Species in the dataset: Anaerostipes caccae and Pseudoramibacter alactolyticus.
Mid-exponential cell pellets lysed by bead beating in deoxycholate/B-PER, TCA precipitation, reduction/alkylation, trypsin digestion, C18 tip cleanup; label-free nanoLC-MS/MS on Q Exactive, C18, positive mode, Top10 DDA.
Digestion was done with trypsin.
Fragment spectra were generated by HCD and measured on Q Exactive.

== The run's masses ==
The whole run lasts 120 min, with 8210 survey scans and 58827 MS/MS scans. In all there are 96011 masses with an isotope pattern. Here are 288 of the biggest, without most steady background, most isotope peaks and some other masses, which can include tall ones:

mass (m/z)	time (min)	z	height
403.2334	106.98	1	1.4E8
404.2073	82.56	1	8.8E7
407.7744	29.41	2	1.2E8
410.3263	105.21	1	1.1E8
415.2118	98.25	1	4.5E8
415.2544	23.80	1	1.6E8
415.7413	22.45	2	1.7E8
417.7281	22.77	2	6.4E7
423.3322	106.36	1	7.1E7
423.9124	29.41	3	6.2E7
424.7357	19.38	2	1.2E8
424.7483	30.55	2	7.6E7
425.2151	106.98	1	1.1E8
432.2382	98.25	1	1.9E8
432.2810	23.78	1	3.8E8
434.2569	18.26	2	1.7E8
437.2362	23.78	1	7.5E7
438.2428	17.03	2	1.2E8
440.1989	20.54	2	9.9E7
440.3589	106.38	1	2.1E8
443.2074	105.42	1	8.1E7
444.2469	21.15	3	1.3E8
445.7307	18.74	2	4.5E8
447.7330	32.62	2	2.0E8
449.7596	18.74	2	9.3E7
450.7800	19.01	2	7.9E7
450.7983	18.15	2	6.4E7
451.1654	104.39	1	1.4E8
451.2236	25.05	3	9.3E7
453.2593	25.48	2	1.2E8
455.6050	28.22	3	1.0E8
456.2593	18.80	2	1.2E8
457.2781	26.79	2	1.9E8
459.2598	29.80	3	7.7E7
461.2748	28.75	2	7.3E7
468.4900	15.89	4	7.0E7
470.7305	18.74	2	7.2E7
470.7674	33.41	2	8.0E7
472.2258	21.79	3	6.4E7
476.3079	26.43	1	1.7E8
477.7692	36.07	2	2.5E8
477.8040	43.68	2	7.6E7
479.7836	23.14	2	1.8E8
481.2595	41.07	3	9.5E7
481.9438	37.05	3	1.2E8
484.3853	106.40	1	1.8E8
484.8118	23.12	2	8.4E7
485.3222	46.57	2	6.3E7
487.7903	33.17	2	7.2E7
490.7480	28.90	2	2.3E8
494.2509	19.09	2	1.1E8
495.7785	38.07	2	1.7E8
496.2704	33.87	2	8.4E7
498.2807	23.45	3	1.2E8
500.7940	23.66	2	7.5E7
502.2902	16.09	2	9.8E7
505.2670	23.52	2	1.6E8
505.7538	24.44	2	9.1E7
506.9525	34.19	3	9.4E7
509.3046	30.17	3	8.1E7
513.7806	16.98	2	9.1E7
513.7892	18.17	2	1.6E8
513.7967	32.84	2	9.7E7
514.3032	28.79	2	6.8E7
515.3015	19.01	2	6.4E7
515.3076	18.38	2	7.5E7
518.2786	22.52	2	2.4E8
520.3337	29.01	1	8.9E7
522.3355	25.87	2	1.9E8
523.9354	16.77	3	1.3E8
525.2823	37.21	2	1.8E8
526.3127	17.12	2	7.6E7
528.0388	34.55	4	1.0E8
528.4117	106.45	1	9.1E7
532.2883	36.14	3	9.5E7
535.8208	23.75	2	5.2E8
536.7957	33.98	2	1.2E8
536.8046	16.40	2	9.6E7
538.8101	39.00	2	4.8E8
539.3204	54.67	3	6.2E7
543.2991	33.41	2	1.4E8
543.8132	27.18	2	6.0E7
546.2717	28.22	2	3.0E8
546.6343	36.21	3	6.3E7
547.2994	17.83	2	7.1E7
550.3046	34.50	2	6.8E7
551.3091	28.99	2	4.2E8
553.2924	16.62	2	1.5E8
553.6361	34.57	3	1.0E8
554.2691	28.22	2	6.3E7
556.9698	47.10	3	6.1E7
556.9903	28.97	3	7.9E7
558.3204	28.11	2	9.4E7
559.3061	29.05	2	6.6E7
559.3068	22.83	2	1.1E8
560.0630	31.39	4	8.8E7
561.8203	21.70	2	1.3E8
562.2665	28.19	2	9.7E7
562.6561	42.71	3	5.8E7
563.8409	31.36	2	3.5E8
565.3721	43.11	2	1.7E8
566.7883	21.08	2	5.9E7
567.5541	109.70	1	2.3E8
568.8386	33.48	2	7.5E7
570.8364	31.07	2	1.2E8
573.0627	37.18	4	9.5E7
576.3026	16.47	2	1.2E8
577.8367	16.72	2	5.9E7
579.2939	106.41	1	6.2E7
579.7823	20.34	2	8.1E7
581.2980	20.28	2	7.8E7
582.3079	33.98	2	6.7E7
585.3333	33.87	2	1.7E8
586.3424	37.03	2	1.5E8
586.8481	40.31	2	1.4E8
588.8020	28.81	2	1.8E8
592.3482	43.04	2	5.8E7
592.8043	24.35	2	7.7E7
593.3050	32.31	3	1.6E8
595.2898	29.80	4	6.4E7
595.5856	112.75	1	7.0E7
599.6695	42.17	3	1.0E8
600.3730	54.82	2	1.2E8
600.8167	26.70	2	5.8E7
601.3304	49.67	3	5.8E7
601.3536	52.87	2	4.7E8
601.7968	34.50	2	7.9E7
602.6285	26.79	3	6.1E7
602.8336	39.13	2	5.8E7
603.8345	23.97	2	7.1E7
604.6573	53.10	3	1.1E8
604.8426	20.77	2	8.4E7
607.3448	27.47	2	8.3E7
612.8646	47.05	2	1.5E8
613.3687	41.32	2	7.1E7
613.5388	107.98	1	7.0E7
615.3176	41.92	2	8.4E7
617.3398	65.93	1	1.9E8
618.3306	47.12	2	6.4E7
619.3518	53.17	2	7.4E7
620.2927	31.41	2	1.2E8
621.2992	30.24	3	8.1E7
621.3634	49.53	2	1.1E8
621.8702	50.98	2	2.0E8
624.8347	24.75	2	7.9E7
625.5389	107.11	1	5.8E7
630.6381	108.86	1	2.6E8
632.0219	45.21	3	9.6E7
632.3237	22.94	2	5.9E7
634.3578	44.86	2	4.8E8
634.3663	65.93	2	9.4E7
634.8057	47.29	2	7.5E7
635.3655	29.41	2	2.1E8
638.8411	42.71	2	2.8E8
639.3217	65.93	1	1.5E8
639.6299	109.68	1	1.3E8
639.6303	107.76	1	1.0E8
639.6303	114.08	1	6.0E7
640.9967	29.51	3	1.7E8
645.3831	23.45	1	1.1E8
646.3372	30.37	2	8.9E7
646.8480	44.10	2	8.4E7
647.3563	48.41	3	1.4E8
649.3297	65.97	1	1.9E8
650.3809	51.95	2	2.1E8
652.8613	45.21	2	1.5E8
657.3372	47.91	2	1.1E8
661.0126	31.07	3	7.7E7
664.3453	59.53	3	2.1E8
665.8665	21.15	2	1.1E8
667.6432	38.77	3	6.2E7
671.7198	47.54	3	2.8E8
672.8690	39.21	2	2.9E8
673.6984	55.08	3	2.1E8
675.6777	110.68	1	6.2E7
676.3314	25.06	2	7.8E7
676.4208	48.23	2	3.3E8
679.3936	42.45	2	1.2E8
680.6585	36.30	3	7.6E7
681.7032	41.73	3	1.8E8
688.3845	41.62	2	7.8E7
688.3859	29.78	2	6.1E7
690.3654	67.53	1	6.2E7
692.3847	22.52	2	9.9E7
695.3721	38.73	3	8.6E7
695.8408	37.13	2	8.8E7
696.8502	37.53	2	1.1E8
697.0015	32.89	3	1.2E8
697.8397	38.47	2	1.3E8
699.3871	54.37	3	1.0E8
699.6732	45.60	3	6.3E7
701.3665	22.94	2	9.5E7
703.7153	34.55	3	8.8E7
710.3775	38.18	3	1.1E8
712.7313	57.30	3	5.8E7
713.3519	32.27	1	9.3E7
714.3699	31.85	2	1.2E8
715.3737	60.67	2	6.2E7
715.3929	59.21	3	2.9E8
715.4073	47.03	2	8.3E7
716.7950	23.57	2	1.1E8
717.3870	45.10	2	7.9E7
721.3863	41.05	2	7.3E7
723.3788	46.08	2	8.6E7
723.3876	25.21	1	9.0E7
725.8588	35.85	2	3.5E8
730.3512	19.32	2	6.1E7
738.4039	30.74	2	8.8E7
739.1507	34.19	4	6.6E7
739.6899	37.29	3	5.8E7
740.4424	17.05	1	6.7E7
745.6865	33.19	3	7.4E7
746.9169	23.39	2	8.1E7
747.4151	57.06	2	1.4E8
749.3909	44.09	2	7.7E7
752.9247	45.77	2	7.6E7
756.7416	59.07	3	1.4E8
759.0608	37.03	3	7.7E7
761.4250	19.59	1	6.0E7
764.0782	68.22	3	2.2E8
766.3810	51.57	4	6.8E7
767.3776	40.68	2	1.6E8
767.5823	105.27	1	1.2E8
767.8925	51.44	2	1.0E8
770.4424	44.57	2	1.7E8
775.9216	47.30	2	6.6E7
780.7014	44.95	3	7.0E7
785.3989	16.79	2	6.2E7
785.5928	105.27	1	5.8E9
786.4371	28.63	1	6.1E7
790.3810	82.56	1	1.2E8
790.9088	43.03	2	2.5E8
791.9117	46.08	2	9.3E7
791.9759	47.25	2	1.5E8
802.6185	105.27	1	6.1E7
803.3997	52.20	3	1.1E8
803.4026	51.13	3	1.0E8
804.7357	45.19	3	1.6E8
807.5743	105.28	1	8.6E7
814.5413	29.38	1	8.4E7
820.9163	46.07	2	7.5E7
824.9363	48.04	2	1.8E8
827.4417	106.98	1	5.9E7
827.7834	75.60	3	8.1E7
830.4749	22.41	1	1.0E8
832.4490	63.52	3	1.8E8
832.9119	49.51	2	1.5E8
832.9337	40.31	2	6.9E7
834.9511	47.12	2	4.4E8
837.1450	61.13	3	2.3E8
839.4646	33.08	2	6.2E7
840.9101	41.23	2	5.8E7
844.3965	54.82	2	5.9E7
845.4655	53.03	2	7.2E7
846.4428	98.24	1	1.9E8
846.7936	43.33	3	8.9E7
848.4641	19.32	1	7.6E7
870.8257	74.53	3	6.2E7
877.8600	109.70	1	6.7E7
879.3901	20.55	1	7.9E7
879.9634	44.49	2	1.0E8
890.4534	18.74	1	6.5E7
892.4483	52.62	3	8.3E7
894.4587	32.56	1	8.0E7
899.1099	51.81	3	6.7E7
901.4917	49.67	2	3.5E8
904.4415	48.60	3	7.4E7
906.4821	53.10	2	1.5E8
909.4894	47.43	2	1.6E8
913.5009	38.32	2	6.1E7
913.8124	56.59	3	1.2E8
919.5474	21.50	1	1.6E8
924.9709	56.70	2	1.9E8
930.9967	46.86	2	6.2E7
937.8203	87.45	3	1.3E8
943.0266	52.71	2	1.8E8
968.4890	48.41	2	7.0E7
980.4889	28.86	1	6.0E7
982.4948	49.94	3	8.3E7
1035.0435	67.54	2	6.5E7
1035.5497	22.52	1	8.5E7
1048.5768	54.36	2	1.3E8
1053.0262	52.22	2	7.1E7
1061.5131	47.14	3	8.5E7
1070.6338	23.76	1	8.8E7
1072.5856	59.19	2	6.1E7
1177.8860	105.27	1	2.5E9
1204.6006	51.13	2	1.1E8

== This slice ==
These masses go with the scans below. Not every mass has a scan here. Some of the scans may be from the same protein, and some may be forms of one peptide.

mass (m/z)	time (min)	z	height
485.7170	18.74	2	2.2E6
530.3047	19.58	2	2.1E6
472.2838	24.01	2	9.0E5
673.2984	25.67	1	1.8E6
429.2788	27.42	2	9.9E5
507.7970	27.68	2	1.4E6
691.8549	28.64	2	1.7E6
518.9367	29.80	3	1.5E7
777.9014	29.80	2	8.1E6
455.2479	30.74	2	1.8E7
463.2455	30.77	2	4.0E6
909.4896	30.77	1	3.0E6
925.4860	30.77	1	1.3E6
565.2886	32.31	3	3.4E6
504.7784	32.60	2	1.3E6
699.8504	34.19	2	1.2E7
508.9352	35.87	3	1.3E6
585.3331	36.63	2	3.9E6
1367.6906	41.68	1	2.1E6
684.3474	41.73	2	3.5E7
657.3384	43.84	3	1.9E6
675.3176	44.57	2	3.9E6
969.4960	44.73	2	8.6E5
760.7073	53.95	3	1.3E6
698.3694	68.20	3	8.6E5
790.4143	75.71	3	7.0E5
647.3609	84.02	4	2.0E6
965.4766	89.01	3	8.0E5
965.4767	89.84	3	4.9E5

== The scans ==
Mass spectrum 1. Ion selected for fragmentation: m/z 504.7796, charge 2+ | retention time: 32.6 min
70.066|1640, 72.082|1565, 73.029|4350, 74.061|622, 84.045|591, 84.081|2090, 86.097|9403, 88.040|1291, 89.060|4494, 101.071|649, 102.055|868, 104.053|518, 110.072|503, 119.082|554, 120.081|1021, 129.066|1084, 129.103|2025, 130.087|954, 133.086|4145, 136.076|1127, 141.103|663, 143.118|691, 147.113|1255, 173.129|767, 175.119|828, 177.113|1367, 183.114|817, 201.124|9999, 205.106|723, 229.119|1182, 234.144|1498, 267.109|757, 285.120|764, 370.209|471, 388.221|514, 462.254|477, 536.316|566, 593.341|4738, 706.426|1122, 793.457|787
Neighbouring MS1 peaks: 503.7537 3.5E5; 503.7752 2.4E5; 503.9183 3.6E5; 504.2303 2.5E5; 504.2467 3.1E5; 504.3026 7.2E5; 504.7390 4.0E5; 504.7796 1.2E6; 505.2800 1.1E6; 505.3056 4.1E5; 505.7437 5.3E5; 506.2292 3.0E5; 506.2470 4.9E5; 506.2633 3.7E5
Peptide: AGSSIGTLFR
Match confidence: 0.99
Source protein: Chorismate synthase (aroC, B0MBX7, Anaerostipes caccae)
Annotation:
175.119: y1
536.316: y4
593.341: y5
706.426: y6
793.457: y7
129.066: b2
285.120: b4-18
101.071: a2
74.061: imm. T
86.097: imm. L/I
120.081: imm. F

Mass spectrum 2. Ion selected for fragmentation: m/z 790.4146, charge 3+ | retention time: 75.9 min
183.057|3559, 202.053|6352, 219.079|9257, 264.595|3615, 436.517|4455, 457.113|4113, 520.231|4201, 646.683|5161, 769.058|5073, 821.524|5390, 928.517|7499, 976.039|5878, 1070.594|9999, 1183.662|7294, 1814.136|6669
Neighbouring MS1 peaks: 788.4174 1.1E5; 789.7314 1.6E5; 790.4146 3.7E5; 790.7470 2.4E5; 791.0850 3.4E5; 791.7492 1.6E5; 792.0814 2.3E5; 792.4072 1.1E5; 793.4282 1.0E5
Peptide: AM[+15.9949]ISPDEALEIIGEIKEELPR
Match confidence: 0.60
Source protein: ATPase (HMP0721_2088, E6MJA3, Pseudoramibacter alactolyticus), if the peptide is right
Annotation:
1070.594: y9
1183.662: y10
976.039: y17^2
219.079: b2

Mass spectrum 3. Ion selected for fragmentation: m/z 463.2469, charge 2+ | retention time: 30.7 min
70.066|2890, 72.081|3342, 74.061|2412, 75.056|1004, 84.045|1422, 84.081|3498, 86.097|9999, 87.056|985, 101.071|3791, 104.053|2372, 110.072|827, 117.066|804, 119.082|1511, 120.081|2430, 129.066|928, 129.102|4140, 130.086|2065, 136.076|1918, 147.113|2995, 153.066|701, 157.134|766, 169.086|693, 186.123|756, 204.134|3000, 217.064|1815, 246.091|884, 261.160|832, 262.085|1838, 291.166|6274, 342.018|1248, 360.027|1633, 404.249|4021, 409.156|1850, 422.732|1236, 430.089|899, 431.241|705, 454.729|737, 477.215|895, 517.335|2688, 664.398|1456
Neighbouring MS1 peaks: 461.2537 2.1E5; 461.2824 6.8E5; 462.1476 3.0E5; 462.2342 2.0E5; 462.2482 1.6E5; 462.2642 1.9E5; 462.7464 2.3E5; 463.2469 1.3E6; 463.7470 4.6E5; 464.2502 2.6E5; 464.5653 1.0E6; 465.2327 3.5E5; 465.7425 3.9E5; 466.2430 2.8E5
Peptide: M[+15.9949]NFIISGK
Match confidence: 0.99
Source protein: Ribosome hibernation promoting factor (raiA, B0MGZ9, Anaerostipes caccae)
Annotation:
147.113: y1
204.134: y2
291.166: y3
404.249: y4
517.335: y5
664.398: y6
262.085: b2
409.156: b3
129.102: y1-18
130.086: y1-17
186.123: y2-18
454.729: prec-17^2
261.160: internal FI
84.081: imm. K-17
86.097: imm. L/I
87.056: imm. N
104.053: imm. M
120.081: imm. F

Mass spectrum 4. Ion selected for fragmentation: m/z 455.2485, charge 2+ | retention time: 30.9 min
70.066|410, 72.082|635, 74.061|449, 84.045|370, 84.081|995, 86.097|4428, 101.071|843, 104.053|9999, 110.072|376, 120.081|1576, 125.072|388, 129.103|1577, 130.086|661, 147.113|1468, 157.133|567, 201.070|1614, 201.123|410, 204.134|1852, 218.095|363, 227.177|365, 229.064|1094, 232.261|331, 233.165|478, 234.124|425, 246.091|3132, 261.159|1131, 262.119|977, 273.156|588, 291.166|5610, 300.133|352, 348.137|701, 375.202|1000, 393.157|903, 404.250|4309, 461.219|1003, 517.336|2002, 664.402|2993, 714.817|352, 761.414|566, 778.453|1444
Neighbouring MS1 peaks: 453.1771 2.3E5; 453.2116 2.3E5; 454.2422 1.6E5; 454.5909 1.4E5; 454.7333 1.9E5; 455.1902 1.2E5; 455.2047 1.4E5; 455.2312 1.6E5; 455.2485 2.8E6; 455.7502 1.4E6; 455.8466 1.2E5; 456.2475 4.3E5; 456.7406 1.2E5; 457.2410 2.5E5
Against scan 3, the neutral mass is about 16.00 Da lighter. The peaks in common include that scan's y1, y2, y3, y4, y5 and y6. Moved by the same mass: scan 3's b2 to 246.091, b3 to 393.157.
Peptide: MNFIISGK
Match confidence: 0.99
Source protein: Ribosome hibernation promoting factor (raiA, B0MGZ9, Anaerostipes caccae)
Annotation:
147.113: y1
204.134: y2
291.166: y3
404.250: y4
517.336: y5
664.402: y6
778.453: y7
246.091: b2
393.157: b3
129.103: y1-18
130.086: y1-17
273.156: y3-18
761.414: y7-17
229.064: b2-17
218.095: a2
201.123: internal IS
227.177: internal II
233.165: internal FI-28
234.124: internal NF-28
261.159: internal FI
262.119: internal NF
375.202: internal NFI
84.081: imm. K-17
86.097: imm. L/I
104.053: imm. M
120.081: imm. F

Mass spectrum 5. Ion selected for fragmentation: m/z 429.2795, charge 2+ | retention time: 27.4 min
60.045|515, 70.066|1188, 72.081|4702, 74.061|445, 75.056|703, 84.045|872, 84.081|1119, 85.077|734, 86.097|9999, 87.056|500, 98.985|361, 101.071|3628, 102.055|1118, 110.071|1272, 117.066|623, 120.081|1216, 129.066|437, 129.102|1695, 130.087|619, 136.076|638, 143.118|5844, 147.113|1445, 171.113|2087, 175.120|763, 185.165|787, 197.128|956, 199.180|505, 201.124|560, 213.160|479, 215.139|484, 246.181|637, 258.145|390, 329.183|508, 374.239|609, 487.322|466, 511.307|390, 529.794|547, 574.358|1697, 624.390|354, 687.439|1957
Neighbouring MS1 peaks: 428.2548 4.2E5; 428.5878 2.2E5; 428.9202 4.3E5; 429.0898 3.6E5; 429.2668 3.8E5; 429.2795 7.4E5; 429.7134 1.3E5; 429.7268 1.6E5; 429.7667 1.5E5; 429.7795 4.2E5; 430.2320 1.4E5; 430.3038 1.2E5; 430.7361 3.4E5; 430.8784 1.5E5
Peptide: AVLSIGAVK
Match confidence: 0.99
Source protein: Chorismate synthase (aroC, B0MBX7, Anaerostipes caccae)
Annotation:
147.113: y1
246.181: y2
374.239: y4
487.322: y5
574.358: y6
687.439: y7
171.113: b2
129.102: y1-18
130.087: y1-17
143.118: a2
101.071: internal GA-28
129.066: internal GA
185.165: internal VL-28
201.124: internal LS
213.160: internal VL
258.145: internal SIG
329.183: internal SIGA
60.045: imm. S
72.081: imm. V
84.081: imm. K-17
86.097: imm. L/I

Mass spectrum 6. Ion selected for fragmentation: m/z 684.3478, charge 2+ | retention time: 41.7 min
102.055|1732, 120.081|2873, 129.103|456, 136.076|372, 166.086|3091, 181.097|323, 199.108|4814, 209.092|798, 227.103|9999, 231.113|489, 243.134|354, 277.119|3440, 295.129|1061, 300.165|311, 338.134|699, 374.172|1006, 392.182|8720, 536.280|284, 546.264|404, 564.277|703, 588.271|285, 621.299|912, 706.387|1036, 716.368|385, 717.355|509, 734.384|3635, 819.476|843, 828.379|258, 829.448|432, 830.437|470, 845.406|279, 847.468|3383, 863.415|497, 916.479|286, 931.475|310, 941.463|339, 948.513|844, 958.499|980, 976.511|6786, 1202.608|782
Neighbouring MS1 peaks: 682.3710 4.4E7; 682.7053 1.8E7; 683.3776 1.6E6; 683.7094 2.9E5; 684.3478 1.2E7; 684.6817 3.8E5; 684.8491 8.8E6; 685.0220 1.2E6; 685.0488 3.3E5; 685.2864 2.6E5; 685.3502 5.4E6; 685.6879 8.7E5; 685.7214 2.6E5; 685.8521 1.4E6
Peptide: KGNTYGLIEPEF
Match confidence: 0.99
Source protein: Ribosome hibernation promoting factor (raiA, B0MGZ9, Anaerostipes caccae)
Annotation:
166.086: y1
295.129: y2
392.182: y3
300.165: b3
564.277: b5
621.299: b6
734.384: b7
847.468: b8
976.511: b9
1202.608: b11
277.119: y2-18
374.172: y3-18
546.264: b5-18
716.368: b7-18
717.355: b7-17
830.437: b8-17
958.499: b9-18
536.280: a5
706.387: a7
819.476: a8
948.513: a9
199.108: internal EP-28
209.092: internal EP-18
227.103: internal EP
243.134: internal IE
102.055: imm. E
120.081: imm. F
136.076: imm. Y

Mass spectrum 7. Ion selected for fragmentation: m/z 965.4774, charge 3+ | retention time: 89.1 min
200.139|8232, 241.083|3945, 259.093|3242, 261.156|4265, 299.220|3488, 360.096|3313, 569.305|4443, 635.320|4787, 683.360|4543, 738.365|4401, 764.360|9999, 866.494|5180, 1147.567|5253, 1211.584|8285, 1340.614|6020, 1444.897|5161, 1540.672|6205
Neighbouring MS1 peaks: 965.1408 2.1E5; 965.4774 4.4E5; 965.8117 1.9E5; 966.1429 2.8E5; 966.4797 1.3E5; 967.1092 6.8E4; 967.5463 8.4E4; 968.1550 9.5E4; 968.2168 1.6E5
Peptide: NLPNMIGQLTSALAEEGYNIENM[+15.9949]LNK at M+1
Match confidence: 0.90
Source protein: D-3-phosphoglycerate dehydrogenase (pdxB, B0MCE6, Anaerostipes caccae)
Annotation:
261.156: y2
635.320: y5
764.360: y6
1211.584: y10
1340.614: y11
1540.672: y13
683.360: b6
1147.567: y10-64
200.139: a2
241.083: internal EE-18
259.093: internal EE

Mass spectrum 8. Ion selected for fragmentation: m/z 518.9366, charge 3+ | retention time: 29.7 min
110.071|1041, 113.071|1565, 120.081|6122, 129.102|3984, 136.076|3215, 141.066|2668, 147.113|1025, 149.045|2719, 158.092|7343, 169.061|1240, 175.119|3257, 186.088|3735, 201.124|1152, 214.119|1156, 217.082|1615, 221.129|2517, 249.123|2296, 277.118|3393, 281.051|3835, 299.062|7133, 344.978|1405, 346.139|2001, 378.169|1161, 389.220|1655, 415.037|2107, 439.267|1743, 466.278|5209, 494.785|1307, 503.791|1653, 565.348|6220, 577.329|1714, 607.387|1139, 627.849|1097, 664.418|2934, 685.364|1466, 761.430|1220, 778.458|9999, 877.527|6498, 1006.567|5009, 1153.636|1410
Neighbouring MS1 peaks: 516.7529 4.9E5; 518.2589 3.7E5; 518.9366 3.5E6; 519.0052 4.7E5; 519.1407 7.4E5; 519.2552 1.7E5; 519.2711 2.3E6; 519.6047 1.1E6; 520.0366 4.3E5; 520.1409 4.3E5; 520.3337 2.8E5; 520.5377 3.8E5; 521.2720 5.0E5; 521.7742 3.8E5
Peptide: NADTFEVNVVYKR
Match confidence: 0.99
Source protein: Ribosome hibernation promoting factor (raiA, B0MGZ9, Anaerostipes caccae)
Annotation:
175.119: y1
466.278: y3
565.348: y4
664.418: y5
778.458: y6
877.527: y7
439.267: y7^2
1006.567: y8
503.791: y8^2
1153.636: y9
577.329: y9^2
627.849: y10^2
685.364: y11^2
186.088: b2
761.430: y6-17
494.785: y8-18^2
169.061: b2-17
158.092: a2
214.119: internal VN
217.082: internal DT
221.129: internal TF-28
249.123: internal TF
277.118: internal FE
378.169: internal TFE
120.081: imm. F
136.076: imm. Y

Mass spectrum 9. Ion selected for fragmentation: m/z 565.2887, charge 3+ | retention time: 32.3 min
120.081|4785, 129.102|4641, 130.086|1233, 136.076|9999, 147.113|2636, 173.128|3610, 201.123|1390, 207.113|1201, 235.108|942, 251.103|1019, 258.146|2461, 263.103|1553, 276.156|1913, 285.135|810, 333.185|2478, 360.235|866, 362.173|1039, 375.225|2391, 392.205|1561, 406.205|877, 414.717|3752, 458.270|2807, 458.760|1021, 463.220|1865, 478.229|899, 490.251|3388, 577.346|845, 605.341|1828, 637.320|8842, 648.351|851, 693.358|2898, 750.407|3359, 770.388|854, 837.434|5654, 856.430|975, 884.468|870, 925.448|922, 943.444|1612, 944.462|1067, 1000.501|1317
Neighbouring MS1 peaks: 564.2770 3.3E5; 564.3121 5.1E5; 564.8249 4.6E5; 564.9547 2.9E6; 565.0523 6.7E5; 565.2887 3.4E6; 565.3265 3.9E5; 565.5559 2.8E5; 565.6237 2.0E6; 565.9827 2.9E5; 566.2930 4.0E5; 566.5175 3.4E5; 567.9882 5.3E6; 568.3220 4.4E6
Peptide: SKKDYAYSIFDVEK at M+1
Match confidence: 0.99
Source protein: D-3-phosphoglycerate dehydrogenase (pdxB, B0MCE6, Anaerostipes caccae)
Annotation:
147.113: y1
276.156: y2
375.225: y3
490.251: y4
637.320: y5
750.407: y6
837.434: y7
1000.501: y8
693.358: b6
129.102: y1-18
130.086: y1-17
258.146: y2-18
925.448: b8-18
173.128: internal SI-28
201.123: internal SI
207.113: internal YA-28
235.108: internal YA
251.103: internal YS
263.103: internal FD
362.173: internal FDV
463.220: internal SIFD
478.229: internal KDYA
120.081: imm. F
136.076: imm. Y

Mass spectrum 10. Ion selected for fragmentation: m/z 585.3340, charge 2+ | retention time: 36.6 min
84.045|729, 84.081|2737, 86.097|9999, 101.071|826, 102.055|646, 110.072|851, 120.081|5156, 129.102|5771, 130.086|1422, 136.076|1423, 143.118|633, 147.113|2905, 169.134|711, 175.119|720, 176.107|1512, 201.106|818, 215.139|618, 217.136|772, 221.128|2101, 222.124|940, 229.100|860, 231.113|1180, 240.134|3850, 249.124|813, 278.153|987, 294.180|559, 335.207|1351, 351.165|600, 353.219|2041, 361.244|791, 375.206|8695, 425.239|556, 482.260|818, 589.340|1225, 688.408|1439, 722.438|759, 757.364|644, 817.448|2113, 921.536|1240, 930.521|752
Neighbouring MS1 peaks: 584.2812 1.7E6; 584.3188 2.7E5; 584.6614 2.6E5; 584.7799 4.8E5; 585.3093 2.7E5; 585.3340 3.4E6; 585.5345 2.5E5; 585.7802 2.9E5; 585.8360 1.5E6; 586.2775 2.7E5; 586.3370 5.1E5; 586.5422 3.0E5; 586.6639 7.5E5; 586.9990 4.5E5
Peptide: [-17.0265]-QKIEVTIPMK
Match confidence: 0.99
Source protein: Ribosome hibernation promoting factor (raiA, B0MGZ9, Anaerostipes caccae)
Annotation:
147.113: y1
278.153: y2
375.206: y3
589.340: y5
688.408: y6
817.448: y7
240.134: b2
353.219: b3
482.260: b4
129.102: y1-18
130.086: y1-17
222.124: b2-18
335.207: b3-18
84.045: a1
201.106: internal PM-28
215.139: internal TI
229.100: internal PM
84.081: imm. K-17
86.097: imm. L/I
101.071: imm. Q
102.055: imm. E

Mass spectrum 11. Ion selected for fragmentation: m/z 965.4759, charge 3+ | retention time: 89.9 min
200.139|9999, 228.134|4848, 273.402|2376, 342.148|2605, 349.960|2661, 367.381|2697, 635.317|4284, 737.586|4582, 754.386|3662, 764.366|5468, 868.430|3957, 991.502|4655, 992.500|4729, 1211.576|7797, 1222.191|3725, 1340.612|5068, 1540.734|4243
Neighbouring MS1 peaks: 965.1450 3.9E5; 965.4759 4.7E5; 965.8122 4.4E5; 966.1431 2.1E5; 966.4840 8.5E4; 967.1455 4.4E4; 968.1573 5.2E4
Peptide: NLPNMIGQLTSALAEEGYNIENM[+15.9949]LNK at M+1
Match confidence: 0.90
Source protein: D-3-phosphoglycerate dehydrogenase (pdxB, B0MCE6, Anaerostipes caccae)
Annotation:
635.317: y5
764.366: y6
991.502: y8
1211.576: y10
1340.612: y11
228.134: b2
868.430: b8
200.139: a2
992.500: y8+i

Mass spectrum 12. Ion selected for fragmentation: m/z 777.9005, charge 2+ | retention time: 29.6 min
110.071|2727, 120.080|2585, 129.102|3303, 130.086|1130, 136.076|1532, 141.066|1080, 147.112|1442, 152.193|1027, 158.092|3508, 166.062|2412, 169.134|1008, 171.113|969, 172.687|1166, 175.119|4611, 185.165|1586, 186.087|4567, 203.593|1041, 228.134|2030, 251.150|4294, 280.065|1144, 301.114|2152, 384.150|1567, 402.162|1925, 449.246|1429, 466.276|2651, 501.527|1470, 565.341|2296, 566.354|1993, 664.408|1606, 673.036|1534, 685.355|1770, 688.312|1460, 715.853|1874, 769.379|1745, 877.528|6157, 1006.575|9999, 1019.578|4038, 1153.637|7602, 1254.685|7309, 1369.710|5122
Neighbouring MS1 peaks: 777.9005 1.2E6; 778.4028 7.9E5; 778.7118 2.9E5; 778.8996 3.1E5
Same neutral mass as scan 8, in a different charge state and at about the same time. Shared peaks include that scan's y1, y3, y4, y5, y7, y8, y9 and y11^2.
Peptide: NADTFEVNVVYKR
Match confidence: 0.99
Source protein: Ribosome hibernation promoting factor (raiA, B0MGZ9, Anaerostipes caccae)
Annotation:
175.119: y1
466.276: y3
565.341: y4
664.408: y5
877.528: y7
1006.575: y8
1153.637: y9
1254.685: y10
1369.710: y11
685.355: y11^2
186.087: b2
301.114: b3
402.162: b4
449.246: y3-17
384.150: b4-18
158.092: a2
769.379: prec-17^2
120.080: imm. F
136.076: imm. Y

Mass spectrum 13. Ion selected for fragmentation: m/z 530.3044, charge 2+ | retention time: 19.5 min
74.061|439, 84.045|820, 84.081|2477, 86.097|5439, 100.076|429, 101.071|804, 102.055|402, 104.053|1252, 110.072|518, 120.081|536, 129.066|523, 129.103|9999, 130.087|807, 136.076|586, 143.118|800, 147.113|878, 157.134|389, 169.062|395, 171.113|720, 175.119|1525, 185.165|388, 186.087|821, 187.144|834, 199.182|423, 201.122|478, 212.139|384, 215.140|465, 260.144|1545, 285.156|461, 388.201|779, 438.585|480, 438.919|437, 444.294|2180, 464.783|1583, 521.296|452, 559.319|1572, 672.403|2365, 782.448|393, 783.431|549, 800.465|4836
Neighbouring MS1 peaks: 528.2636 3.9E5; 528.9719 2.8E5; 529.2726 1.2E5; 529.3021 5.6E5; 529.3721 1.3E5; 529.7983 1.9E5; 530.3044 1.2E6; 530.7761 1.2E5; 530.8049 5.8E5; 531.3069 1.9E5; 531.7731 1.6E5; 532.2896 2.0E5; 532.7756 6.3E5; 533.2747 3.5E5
Peptide: MKQIDGVIR
Match confidence: 0.99
Source protein: D-3-phosphoglycerate dehydrogenase (pdxB, B0MCE6, Anaerostipes caccae)
Annotation:
175.119: y1
444.294: y4
559.319: y5
672.403: y6
800.465: y7
464.783: y8^2
260.144: b2
388.201: b3
782.448: y7-18
783.431: y7-17
521.296: prec-18^2
84.045: imm. Q-17
84.081: imm. K-17
86.097: imm. L/I
101.071: imm. Q
104.053: imm. M

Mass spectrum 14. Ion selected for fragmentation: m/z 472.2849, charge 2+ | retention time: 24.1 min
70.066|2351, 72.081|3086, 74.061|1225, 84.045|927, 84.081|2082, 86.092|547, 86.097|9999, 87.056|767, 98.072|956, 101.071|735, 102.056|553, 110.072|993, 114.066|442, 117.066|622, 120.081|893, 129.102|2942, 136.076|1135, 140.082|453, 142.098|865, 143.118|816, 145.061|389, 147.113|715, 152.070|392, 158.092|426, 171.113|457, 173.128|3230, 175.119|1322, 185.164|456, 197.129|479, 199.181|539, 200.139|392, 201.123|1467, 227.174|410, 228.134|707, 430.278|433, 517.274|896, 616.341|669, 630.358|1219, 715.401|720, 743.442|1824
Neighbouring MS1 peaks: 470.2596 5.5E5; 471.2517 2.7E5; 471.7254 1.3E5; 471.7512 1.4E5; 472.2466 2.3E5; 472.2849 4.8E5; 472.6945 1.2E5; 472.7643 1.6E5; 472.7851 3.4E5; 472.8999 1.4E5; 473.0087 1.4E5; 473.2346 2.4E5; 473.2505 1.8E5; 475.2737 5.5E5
Peptide: TVILENVR
Match confidence: 0.80
Source protein: Cytosine-specific methyltransferase (nlaXM, B0MB42, Anaerostipes caccae), if the peptide is right
Annotation:
175.119: y1
517.274: y4
630.358: y5
743.442: y6
201.123: b2
158.092: y1-17
74.061: a1
173.128: a2
199.181: internal IL-28
227.174: internal IL
72.081: imm. V
84.045: imm. E-18
86.097: imm. L/I
87.056: imm. N
102.056: imm. E

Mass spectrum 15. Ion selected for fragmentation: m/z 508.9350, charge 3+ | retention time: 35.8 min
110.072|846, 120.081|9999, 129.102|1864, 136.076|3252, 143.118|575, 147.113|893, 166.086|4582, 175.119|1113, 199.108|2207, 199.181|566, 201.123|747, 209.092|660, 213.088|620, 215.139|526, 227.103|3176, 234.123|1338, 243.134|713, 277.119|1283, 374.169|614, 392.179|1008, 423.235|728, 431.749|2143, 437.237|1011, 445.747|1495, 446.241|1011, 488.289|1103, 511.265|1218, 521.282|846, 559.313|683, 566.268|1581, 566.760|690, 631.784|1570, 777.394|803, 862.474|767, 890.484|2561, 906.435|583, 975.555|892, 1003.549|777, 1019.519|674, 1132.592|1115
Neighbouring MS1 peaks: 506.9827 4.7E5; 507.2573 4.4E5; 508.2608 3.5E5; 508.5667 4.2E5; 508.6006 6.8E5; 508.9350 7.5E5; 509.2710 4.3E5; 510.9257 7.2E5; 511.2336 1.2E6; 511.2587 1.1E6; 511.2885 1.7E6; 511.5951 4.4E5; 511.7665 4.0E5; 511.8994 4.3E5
Peptide: RKGNTYGLIEPEF at M+1
Match confidence: 0.80
Source protein: Ribosome hibernation promoting factor (raiA, B0MGZ9, Anaerostipes caccae), if the peptide is right
Annotation:
166.086: y1
392.179: y3
777.394: b7
890.484: b8
445.747: b8^2
1003.549: b9
1132.592: b10
277.119: y2-18
374.169: y3-18
437.237: b8-17^2
199.108: internal EP-28
209.092: internal EP-18
215.139: internal IE-28
227.103: internal EP
243.134: internal IE
120.081: imm. F
136.076: imm. Y

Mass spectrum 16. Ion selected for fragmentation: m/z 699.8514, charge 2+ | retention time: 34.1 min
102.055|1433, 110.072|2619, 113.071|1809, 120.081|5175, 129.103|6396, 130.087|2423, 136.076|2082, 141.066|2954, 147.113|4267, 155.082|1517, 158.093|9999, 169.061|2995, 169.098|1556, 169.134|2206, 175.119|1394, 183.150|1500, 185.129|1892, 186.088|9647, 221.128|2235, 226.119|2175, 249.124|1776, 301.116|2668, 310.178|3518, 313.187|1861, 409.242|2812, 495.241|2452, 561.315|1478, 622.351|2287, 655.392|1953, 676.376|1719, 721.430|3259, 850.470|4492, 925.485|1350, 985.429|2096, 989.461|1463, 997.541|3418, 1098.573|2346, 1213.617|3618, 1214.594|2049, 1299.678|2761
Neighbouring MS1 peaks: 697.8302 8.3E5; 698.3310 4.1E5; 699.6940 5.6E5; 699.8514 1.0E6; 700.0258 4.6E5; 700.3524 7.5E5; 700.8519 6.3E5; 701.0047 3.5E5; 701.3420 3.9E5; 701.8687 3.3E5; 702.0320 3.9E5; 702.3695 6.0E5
Compared with scan 12, the neutral mass is about 156.10 Da lighter. Recurring here: that scan's b2 and b3. Moved by the same mass: that scan's y3 to 310.178 (y2 here), y4 to 409.242 (y3 here), y7 to 721.430 (y6 here), y8 to 850.470 (y7 here), y9 to 997.541 (y8 here).
Peptide: NADTFEVNVVYK
Match confidence: 0.99
Source protein: Ribosome hibernation promoting factor (raiA, B0MGZ9, Anaerostipes caccae)
Annotation:
147.113: y1
310.178: y2
409.242: y3
622.351: y5
721.430: y6
850.470: y7
997.541: y8
1098.573: y9
1213.617: y10
186.088: b2
301.116: b3
129.103: y1-18
130.087: y1-17
169.061: b2-17
158.093: a2
221.128: internal TF-28
249.124: internal TF
313.187: internal VNV
102.055: imm. E
120.081: imm. F
136.076: imm. Y

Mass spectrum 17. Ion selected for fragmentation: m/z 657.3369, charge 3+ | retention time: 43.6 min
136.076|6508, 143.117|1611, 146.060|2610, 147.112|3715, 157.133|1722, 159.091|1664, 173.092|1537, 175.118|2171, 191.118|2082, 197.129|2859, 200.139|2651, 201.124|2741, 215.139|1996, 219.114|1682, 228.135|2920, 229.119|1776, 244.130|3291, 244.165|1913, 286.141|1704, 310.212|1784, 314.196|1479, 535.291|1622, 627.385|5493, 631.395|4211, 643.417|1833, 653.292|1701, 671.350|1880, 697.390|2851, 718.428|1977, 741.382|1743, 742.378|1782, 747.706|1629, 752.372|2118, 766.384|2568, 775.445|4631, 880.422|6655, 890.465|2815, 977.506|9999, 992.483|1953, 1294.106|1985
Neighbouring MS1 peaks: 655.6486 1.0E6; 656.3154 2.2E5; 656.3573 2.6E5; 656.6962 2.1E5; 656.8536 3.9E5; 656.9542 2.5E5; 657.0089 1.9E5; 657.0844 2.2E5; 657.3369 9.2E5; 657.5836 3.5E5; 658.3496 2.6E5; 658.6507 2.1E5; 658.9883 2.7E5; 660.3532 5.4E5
Peptide: TNHSGGVLGGISDGSPLVFR
Match confidence: 0.90
Source protein: Chorismate synthase (aroC, B0MBX7, Anaerostipes caccae)
Annotation:
175.118: y1
631.395: y5
718.428: y6
775.445: y7
890.465: y8
977.506: y9
653.292: b7
766.384: b8
880.422: b10
228.135: internal LGG
310.212: internal PLV

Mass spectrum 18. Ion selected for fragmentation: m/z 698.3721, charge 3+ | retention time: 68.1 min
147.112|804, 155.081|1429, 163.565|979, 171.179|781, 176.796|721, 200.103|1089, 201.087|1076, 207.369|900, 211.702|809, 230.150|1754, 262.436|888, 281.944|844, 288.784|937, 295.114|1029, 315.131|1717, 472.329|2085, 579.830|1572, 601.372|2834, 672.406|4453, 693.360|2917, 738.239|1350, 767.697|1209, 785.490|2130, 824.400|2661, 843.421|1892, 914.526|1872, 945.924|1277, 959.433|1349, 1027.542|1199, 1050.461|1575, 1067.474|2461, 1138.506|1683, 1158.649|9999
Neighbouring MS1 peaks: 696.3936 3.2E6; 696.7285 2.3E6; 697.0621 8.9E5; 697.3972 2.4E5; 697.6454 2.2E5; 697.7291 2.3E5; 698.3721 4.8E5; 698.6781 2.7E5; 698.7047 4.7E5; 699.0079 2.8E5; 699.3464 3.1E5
Peptide: AGADDYLTKPFEIAELLAR
Match confidence: 0.90
Source protein: Stage 0 sporulation protein A homolog (ANACAC_01768, B0MDX5, Anaerostipes caccae)
Annotation:
472.329: y4
601.372: y5
672.406: y6
785.490: y7
914.526: y8
1158.649: y10
579.830: y10^2
200.103: b3
315.131: b4
201.087: internal AE
230.150: internal TK

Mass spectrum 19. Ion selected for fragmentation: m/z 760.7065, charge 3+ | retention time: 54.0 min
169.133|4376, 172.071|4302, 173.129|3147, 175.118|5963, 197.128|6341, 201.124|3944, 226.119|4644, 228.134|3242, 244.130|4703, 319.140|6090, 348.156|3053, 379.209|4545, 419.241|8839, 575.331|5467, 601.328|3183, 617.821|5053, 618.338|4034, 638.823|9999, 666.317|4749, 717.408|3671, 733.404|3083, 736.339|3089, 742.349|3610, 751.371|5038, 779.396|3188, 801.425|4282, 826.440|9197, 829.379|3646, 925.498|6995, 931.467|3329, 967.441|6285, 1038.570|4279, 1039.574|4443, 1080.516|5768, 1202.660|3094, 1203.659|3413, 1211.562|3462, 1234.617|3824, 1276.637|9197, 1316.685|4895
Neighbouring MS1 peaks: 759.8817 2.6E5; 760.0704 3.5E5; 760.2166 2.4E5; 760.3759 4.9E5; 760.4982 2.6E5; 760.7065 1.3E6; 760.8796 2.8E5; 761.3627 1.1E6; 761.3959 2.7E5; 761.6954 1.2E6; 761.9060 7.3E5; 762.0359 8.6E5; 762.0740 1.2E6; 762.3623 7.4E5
Peptide: unidentified

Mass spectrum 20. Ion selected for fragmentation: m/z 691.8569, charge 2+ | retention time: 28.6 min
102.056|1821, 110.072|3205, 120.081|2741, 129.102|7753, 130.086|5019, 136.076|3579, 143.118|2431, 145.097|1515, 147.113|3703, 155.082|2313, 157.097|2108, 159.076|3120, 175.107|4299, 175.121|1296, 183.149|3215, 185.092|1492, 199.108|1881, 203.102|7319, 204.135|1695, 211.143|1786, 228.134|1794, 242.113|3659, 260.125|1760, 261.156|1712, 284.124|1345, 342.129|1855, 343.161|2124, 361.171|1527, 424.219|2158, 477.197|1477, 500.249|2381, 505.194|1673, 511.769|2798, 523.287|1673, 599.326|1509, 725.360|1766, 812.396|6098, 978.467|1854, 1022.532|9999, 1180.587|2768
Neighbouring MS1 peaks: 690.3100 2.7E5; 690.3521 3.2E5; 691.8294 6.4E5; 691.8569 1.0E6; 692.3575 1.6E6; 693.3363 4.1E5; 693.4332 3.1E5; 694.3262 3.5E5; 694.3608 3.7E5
Peptide: TTGTPISMAVYNK
Match confidence: 0.99
Source protein: Chorismate synthase (aroC, B0MBX7, Anaerostipes caccae)
Annotation:
147.113: y1
261.156: y2
424.219: y3
523.287: y4
725.360: y6
812.396: y7
1022.532: y9
511.769: y9^2
203.102: b2
260.125: b3
361.171: b4
129.102: y1-18
130.086: y1-17
185.092: b2-18
242.113: b3-18
343.161: b4-18
175.107: a2
159.076: internal TG
183.149: internal PI-28
199.108: internal TP
211.143: internal PI
500.249: internal PISMA
136.076: imm. Y

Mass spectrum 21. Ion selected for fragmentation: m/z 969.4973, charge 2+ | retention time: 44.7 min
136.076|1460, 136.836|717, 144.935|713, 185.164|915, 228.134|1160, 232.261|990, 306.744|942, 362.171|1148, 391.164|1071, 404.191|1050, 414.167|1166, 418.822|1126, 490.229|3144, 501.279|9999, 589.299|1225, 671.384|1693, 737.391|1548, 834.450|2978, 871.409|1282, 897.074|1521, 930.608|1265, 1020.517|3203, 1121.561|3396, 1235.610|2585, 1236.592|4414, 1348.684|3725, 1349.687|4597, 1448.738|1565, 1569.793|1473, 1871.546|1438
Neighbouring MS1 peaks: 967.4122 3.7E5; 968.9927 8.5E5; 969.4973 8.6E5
Peptide: VFDQVLNTADYGIPQTR at M+1
Match confidence: 0.95
Runners-up: VFDQVLN[+0.9840]TADYGIPQTR (prob. 0.05)
Source protein: Cytosine-specific methyltransferase (nlaXM, B0MB42, Anaerostipes caccae)
Annotation under the best match:
501.279: y4
671.384: y6
834.450: y7
1020.517: y9
1121.561: y10
1235.610: y11
1348.684: y12
362.171: b3
490.229: b4
589.299: b5
228.134: internal QV
391.164: internal FDQ
136.076: imm. Y
1349.687: y12+i

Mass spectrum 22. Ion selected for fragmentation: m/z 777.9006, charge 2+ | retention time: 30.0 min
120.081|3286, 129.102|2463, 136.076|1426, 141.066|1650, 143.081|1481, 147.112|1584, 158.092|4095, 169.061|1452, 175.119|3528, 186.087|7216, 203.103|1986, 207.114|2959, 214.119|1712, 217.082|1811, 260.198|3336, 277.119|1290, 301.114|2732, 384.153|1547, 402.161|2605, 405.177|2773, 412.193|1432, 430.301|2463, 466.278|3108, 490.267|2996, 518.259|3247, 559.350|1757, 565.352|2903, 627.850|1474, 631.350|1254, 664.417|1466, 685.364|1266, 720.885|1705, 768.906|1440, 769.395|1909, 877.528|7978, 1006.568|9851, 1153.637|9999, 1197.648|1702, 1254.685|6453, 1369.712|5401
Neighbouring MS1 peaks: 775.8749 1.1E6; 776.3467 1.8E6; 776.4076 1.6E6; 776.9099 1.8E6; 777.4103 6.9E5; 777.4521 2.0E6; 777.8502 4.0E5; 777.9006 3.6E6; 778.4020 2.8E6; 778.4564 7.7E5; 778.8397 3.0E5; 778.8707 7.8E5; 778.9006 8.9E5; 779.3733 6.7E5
The same precursor as scan 12 and at about the same time. The peaks in common include scan 12's y4, y5, y7, y8, y9, y10, y11 and y11^2.
Peptide: NADTFEVNVVYKR
Match confidence: 0.99
Source protein: Ribosome hibernation promoting factor (raiA, B0MGZ9, Anaerostipes caccae)
Annotation:
175.119: y1
466.278: y3
565.352: y4
664.417: y5
877.528: y7
1006.568: y8
1153.637: y9
1254.685: y10
627.850: y10^2
1369.712: y11
685.364: y11^2
720.885: y12^2
186.087: b2
301.114: b3
402.161: b4
169.061: b2-17
384.153: b4-18
158.092: a2
214.119: internal VN
217.082: internal DT
277.119: internal FE
120.081: imm. F
136.076: imm. Y

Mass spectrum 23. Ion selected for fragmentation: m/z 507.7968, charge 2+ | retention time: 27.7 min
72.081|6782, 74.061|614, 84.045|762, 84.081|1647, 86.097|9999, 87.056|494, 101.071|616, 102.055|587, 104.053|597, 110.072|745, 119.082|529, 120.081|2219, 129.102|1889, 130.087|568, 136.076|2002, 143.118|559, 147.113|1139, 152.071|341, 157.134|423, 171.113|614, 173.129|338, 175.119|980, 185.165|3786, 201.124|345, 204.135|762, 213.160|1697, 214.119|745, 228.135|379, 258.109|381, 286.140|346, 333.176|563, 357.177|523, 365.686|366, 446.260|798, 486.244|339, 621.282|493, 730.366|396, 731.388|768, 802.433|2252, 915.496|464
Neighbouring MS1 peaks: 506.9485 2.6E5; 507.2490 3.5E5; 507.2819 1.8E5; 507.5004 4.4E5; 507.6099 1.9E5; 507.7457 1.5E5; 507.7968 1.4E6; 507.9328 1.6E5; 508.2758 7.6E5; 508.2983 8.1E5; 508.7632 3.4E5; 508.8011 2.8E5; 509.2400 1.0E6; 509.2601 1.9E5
Peptide: VLADAVLEGK
Match confidence: 0.99
Source protein: Small ribosomal subunit protein uS2 (rpsB, E6MFE3, Pseudoramibacter alactolyticus)
Annotation:
147.113: y1
204.135: y2
333.176: y3
446.260: y4
731.388: y7
802.433: y8
213.160: b2
129.102: y1-18
130.087: y1-17
185.165: a2
143.118: internal AV-28
171.113: internal AV
258.109: internal ADA
286.140: internal DAV
357.177: internal ADAV
72.081: imm. V
84.045: imm. E-18
84.081: imm. K-17
86.097: imm. L/I
102.055: imm. E

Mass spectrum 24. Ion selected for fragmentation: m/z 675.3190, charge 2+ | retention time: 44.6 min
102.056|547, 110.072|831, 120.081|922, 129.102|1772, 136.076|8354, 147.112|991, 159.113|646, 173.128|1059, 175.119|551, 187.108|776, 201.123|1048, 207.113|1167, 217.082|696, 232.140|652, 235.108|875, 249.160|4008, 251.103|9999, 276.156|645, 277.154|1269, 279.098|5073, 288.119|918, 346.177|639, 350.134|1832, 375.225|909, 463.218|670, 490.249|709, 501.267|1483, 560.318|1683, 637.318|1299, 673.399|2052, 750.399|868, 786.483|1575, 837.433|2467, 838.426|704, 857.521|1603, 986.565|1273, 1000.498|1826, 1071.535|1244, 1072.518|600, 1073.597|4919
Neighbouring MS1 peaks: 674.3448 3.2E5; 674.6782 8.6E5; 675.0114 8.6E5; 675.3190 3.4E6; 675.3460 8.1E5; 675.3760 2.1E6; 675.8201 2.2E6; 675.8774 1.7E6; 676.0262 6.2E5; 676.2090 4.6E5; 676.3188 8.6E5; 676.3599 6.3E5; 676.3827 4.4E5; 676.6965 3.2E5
Peptide: DYAYSIFDVEK
Match confidence: 0.99
Source protein: D-3-phosphoglycerate dehydrogenase (pdxB, B0MCE6, Anaerostipes caccae)
Annotation:
147.112: y1
276.156: y2
375.225: y3
490.249: y4
637.318: y5
750.399: y6
837.433: y7
1000.498: y8
1071.535: y9
279.098: b2
350.134: b3
129.102: y1-18
251.103: a2
173.128: internal SI-28
201.123: internal SI
207.113: internal YA-28
235.108: internal YA
463.218: internal SIFD
102.056: imm. E
120.081: imm. F
136.076: imm. Y
Likely also present: YLSEALINTLGR/2 at m/z 675.37, with y1 175.119, y2 232.140, b2 277.154, y5 560.318, y6 673.399, y7 786.483, y8 857.521, y9 986.565, y10 1073.597

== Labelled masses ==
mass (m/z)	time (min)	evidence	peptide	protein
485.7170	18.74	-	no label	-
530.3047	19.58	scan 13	MKQIDGVIR	pdxB
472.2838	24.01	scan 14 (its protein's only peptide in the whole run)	TVILENVR (uncertain)	nlaXM, if the peptide is right (rests on one peptide)
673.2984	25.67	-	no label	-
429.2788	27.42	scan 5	AVLSIGAVK	aroC
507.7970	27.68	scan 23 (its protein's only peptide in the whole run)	VLADAVLEGK	rpsB (rests on one peptide)
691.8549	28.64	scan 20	TTGTPISMAVYNK	aroC
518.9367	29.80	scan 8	NADTFEVNVVYKR	raiA
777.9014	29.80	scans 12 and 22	NADTFEVNVVYKR	raiA
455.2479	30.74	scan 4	MNFIISGK	raiA
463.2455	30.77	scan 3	M[+15.9949]NFIISGK	raiA
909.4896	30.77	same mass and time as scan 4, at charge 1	MNFIISGK	raiA
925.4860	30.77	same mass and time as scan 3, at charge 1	M[+15.9949]NFIISGK	raiA
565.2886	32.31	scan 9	SKKDYAYSIFDVEK at M+1	pdxB
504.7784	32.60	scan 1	AGSSIGTLFR	aroC
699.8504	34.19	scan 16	NADTFEVNVVYK	raiA
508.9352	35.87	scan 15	RKGNTYGLIEPEF at M+1 (uncertain)	raiA, if the peptide is right
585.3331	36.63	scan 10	[-17.0265]-QKIEVTIPMK	raiA
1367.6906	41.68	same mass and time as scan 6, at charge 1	KGNTYGLIEPEF	raiA
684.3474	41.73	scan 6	KGNTYGLIEPEF	raiA
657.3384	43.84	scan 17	TNHSGGVLGGISDGSPLVFR	aroC
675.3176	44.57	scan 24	DYAYSIFDVEK	pdxB
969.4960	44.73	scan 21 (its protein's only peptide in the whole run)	VFDQVLNTADYGIPQTR at M+1	nlaXM (rests on one peptide)
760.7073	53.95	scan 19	no label	-
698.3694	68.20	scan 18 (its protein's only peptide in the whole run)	AGADDYLTKPFEIAELLAR	Stage 0 sporulation protein A homolog (B0MDX5) (rests on one peptide)
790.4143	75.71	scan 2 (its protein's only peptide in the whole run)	AM[+15.9949]ISPDEALEIIGEIKEELPR (uncertain)	ATPase (E6MJA3), if the peptide is right (rests on one peptide)
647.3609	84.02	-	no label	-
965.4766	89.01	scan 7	NLPNMIGQLTSALAEEGYNIENM[+15.9949]LNK at M+1	pdxB
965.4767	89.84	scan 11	NLPNMIGQLTSALAEEGYNIENM[+15.9949]LNK at M+1	pdxB

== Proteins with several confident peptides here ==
- Scans 1, 5, 17 and 20: 4 peptides of Chorismate synthase (aroC, B0MBX7, Anaerostipes caccae). These scans cover residues 2-11, 76-88, 234-242 and 275-294 of its 365 residues.
- Scans 3, 4, 6, 8, 10, 12, 16 and 22: 5 peptides of Ribosome hibernation promoting factor (raiA, B0MGZ9, Anaerostipes caccae). These scans cover residues 1-8, 48-57 and 152-176 of its 176 residues. Scan 15 may belong here too.
- Scans 7, 9, 11, 13 and 24: 4 peptides of D-3-phosphoglycerate dehydrogenase (pdxB, B0MCE6, Anaerostipes caccae). These scans cover residues 325-364 and 374-382 of its 386 residues.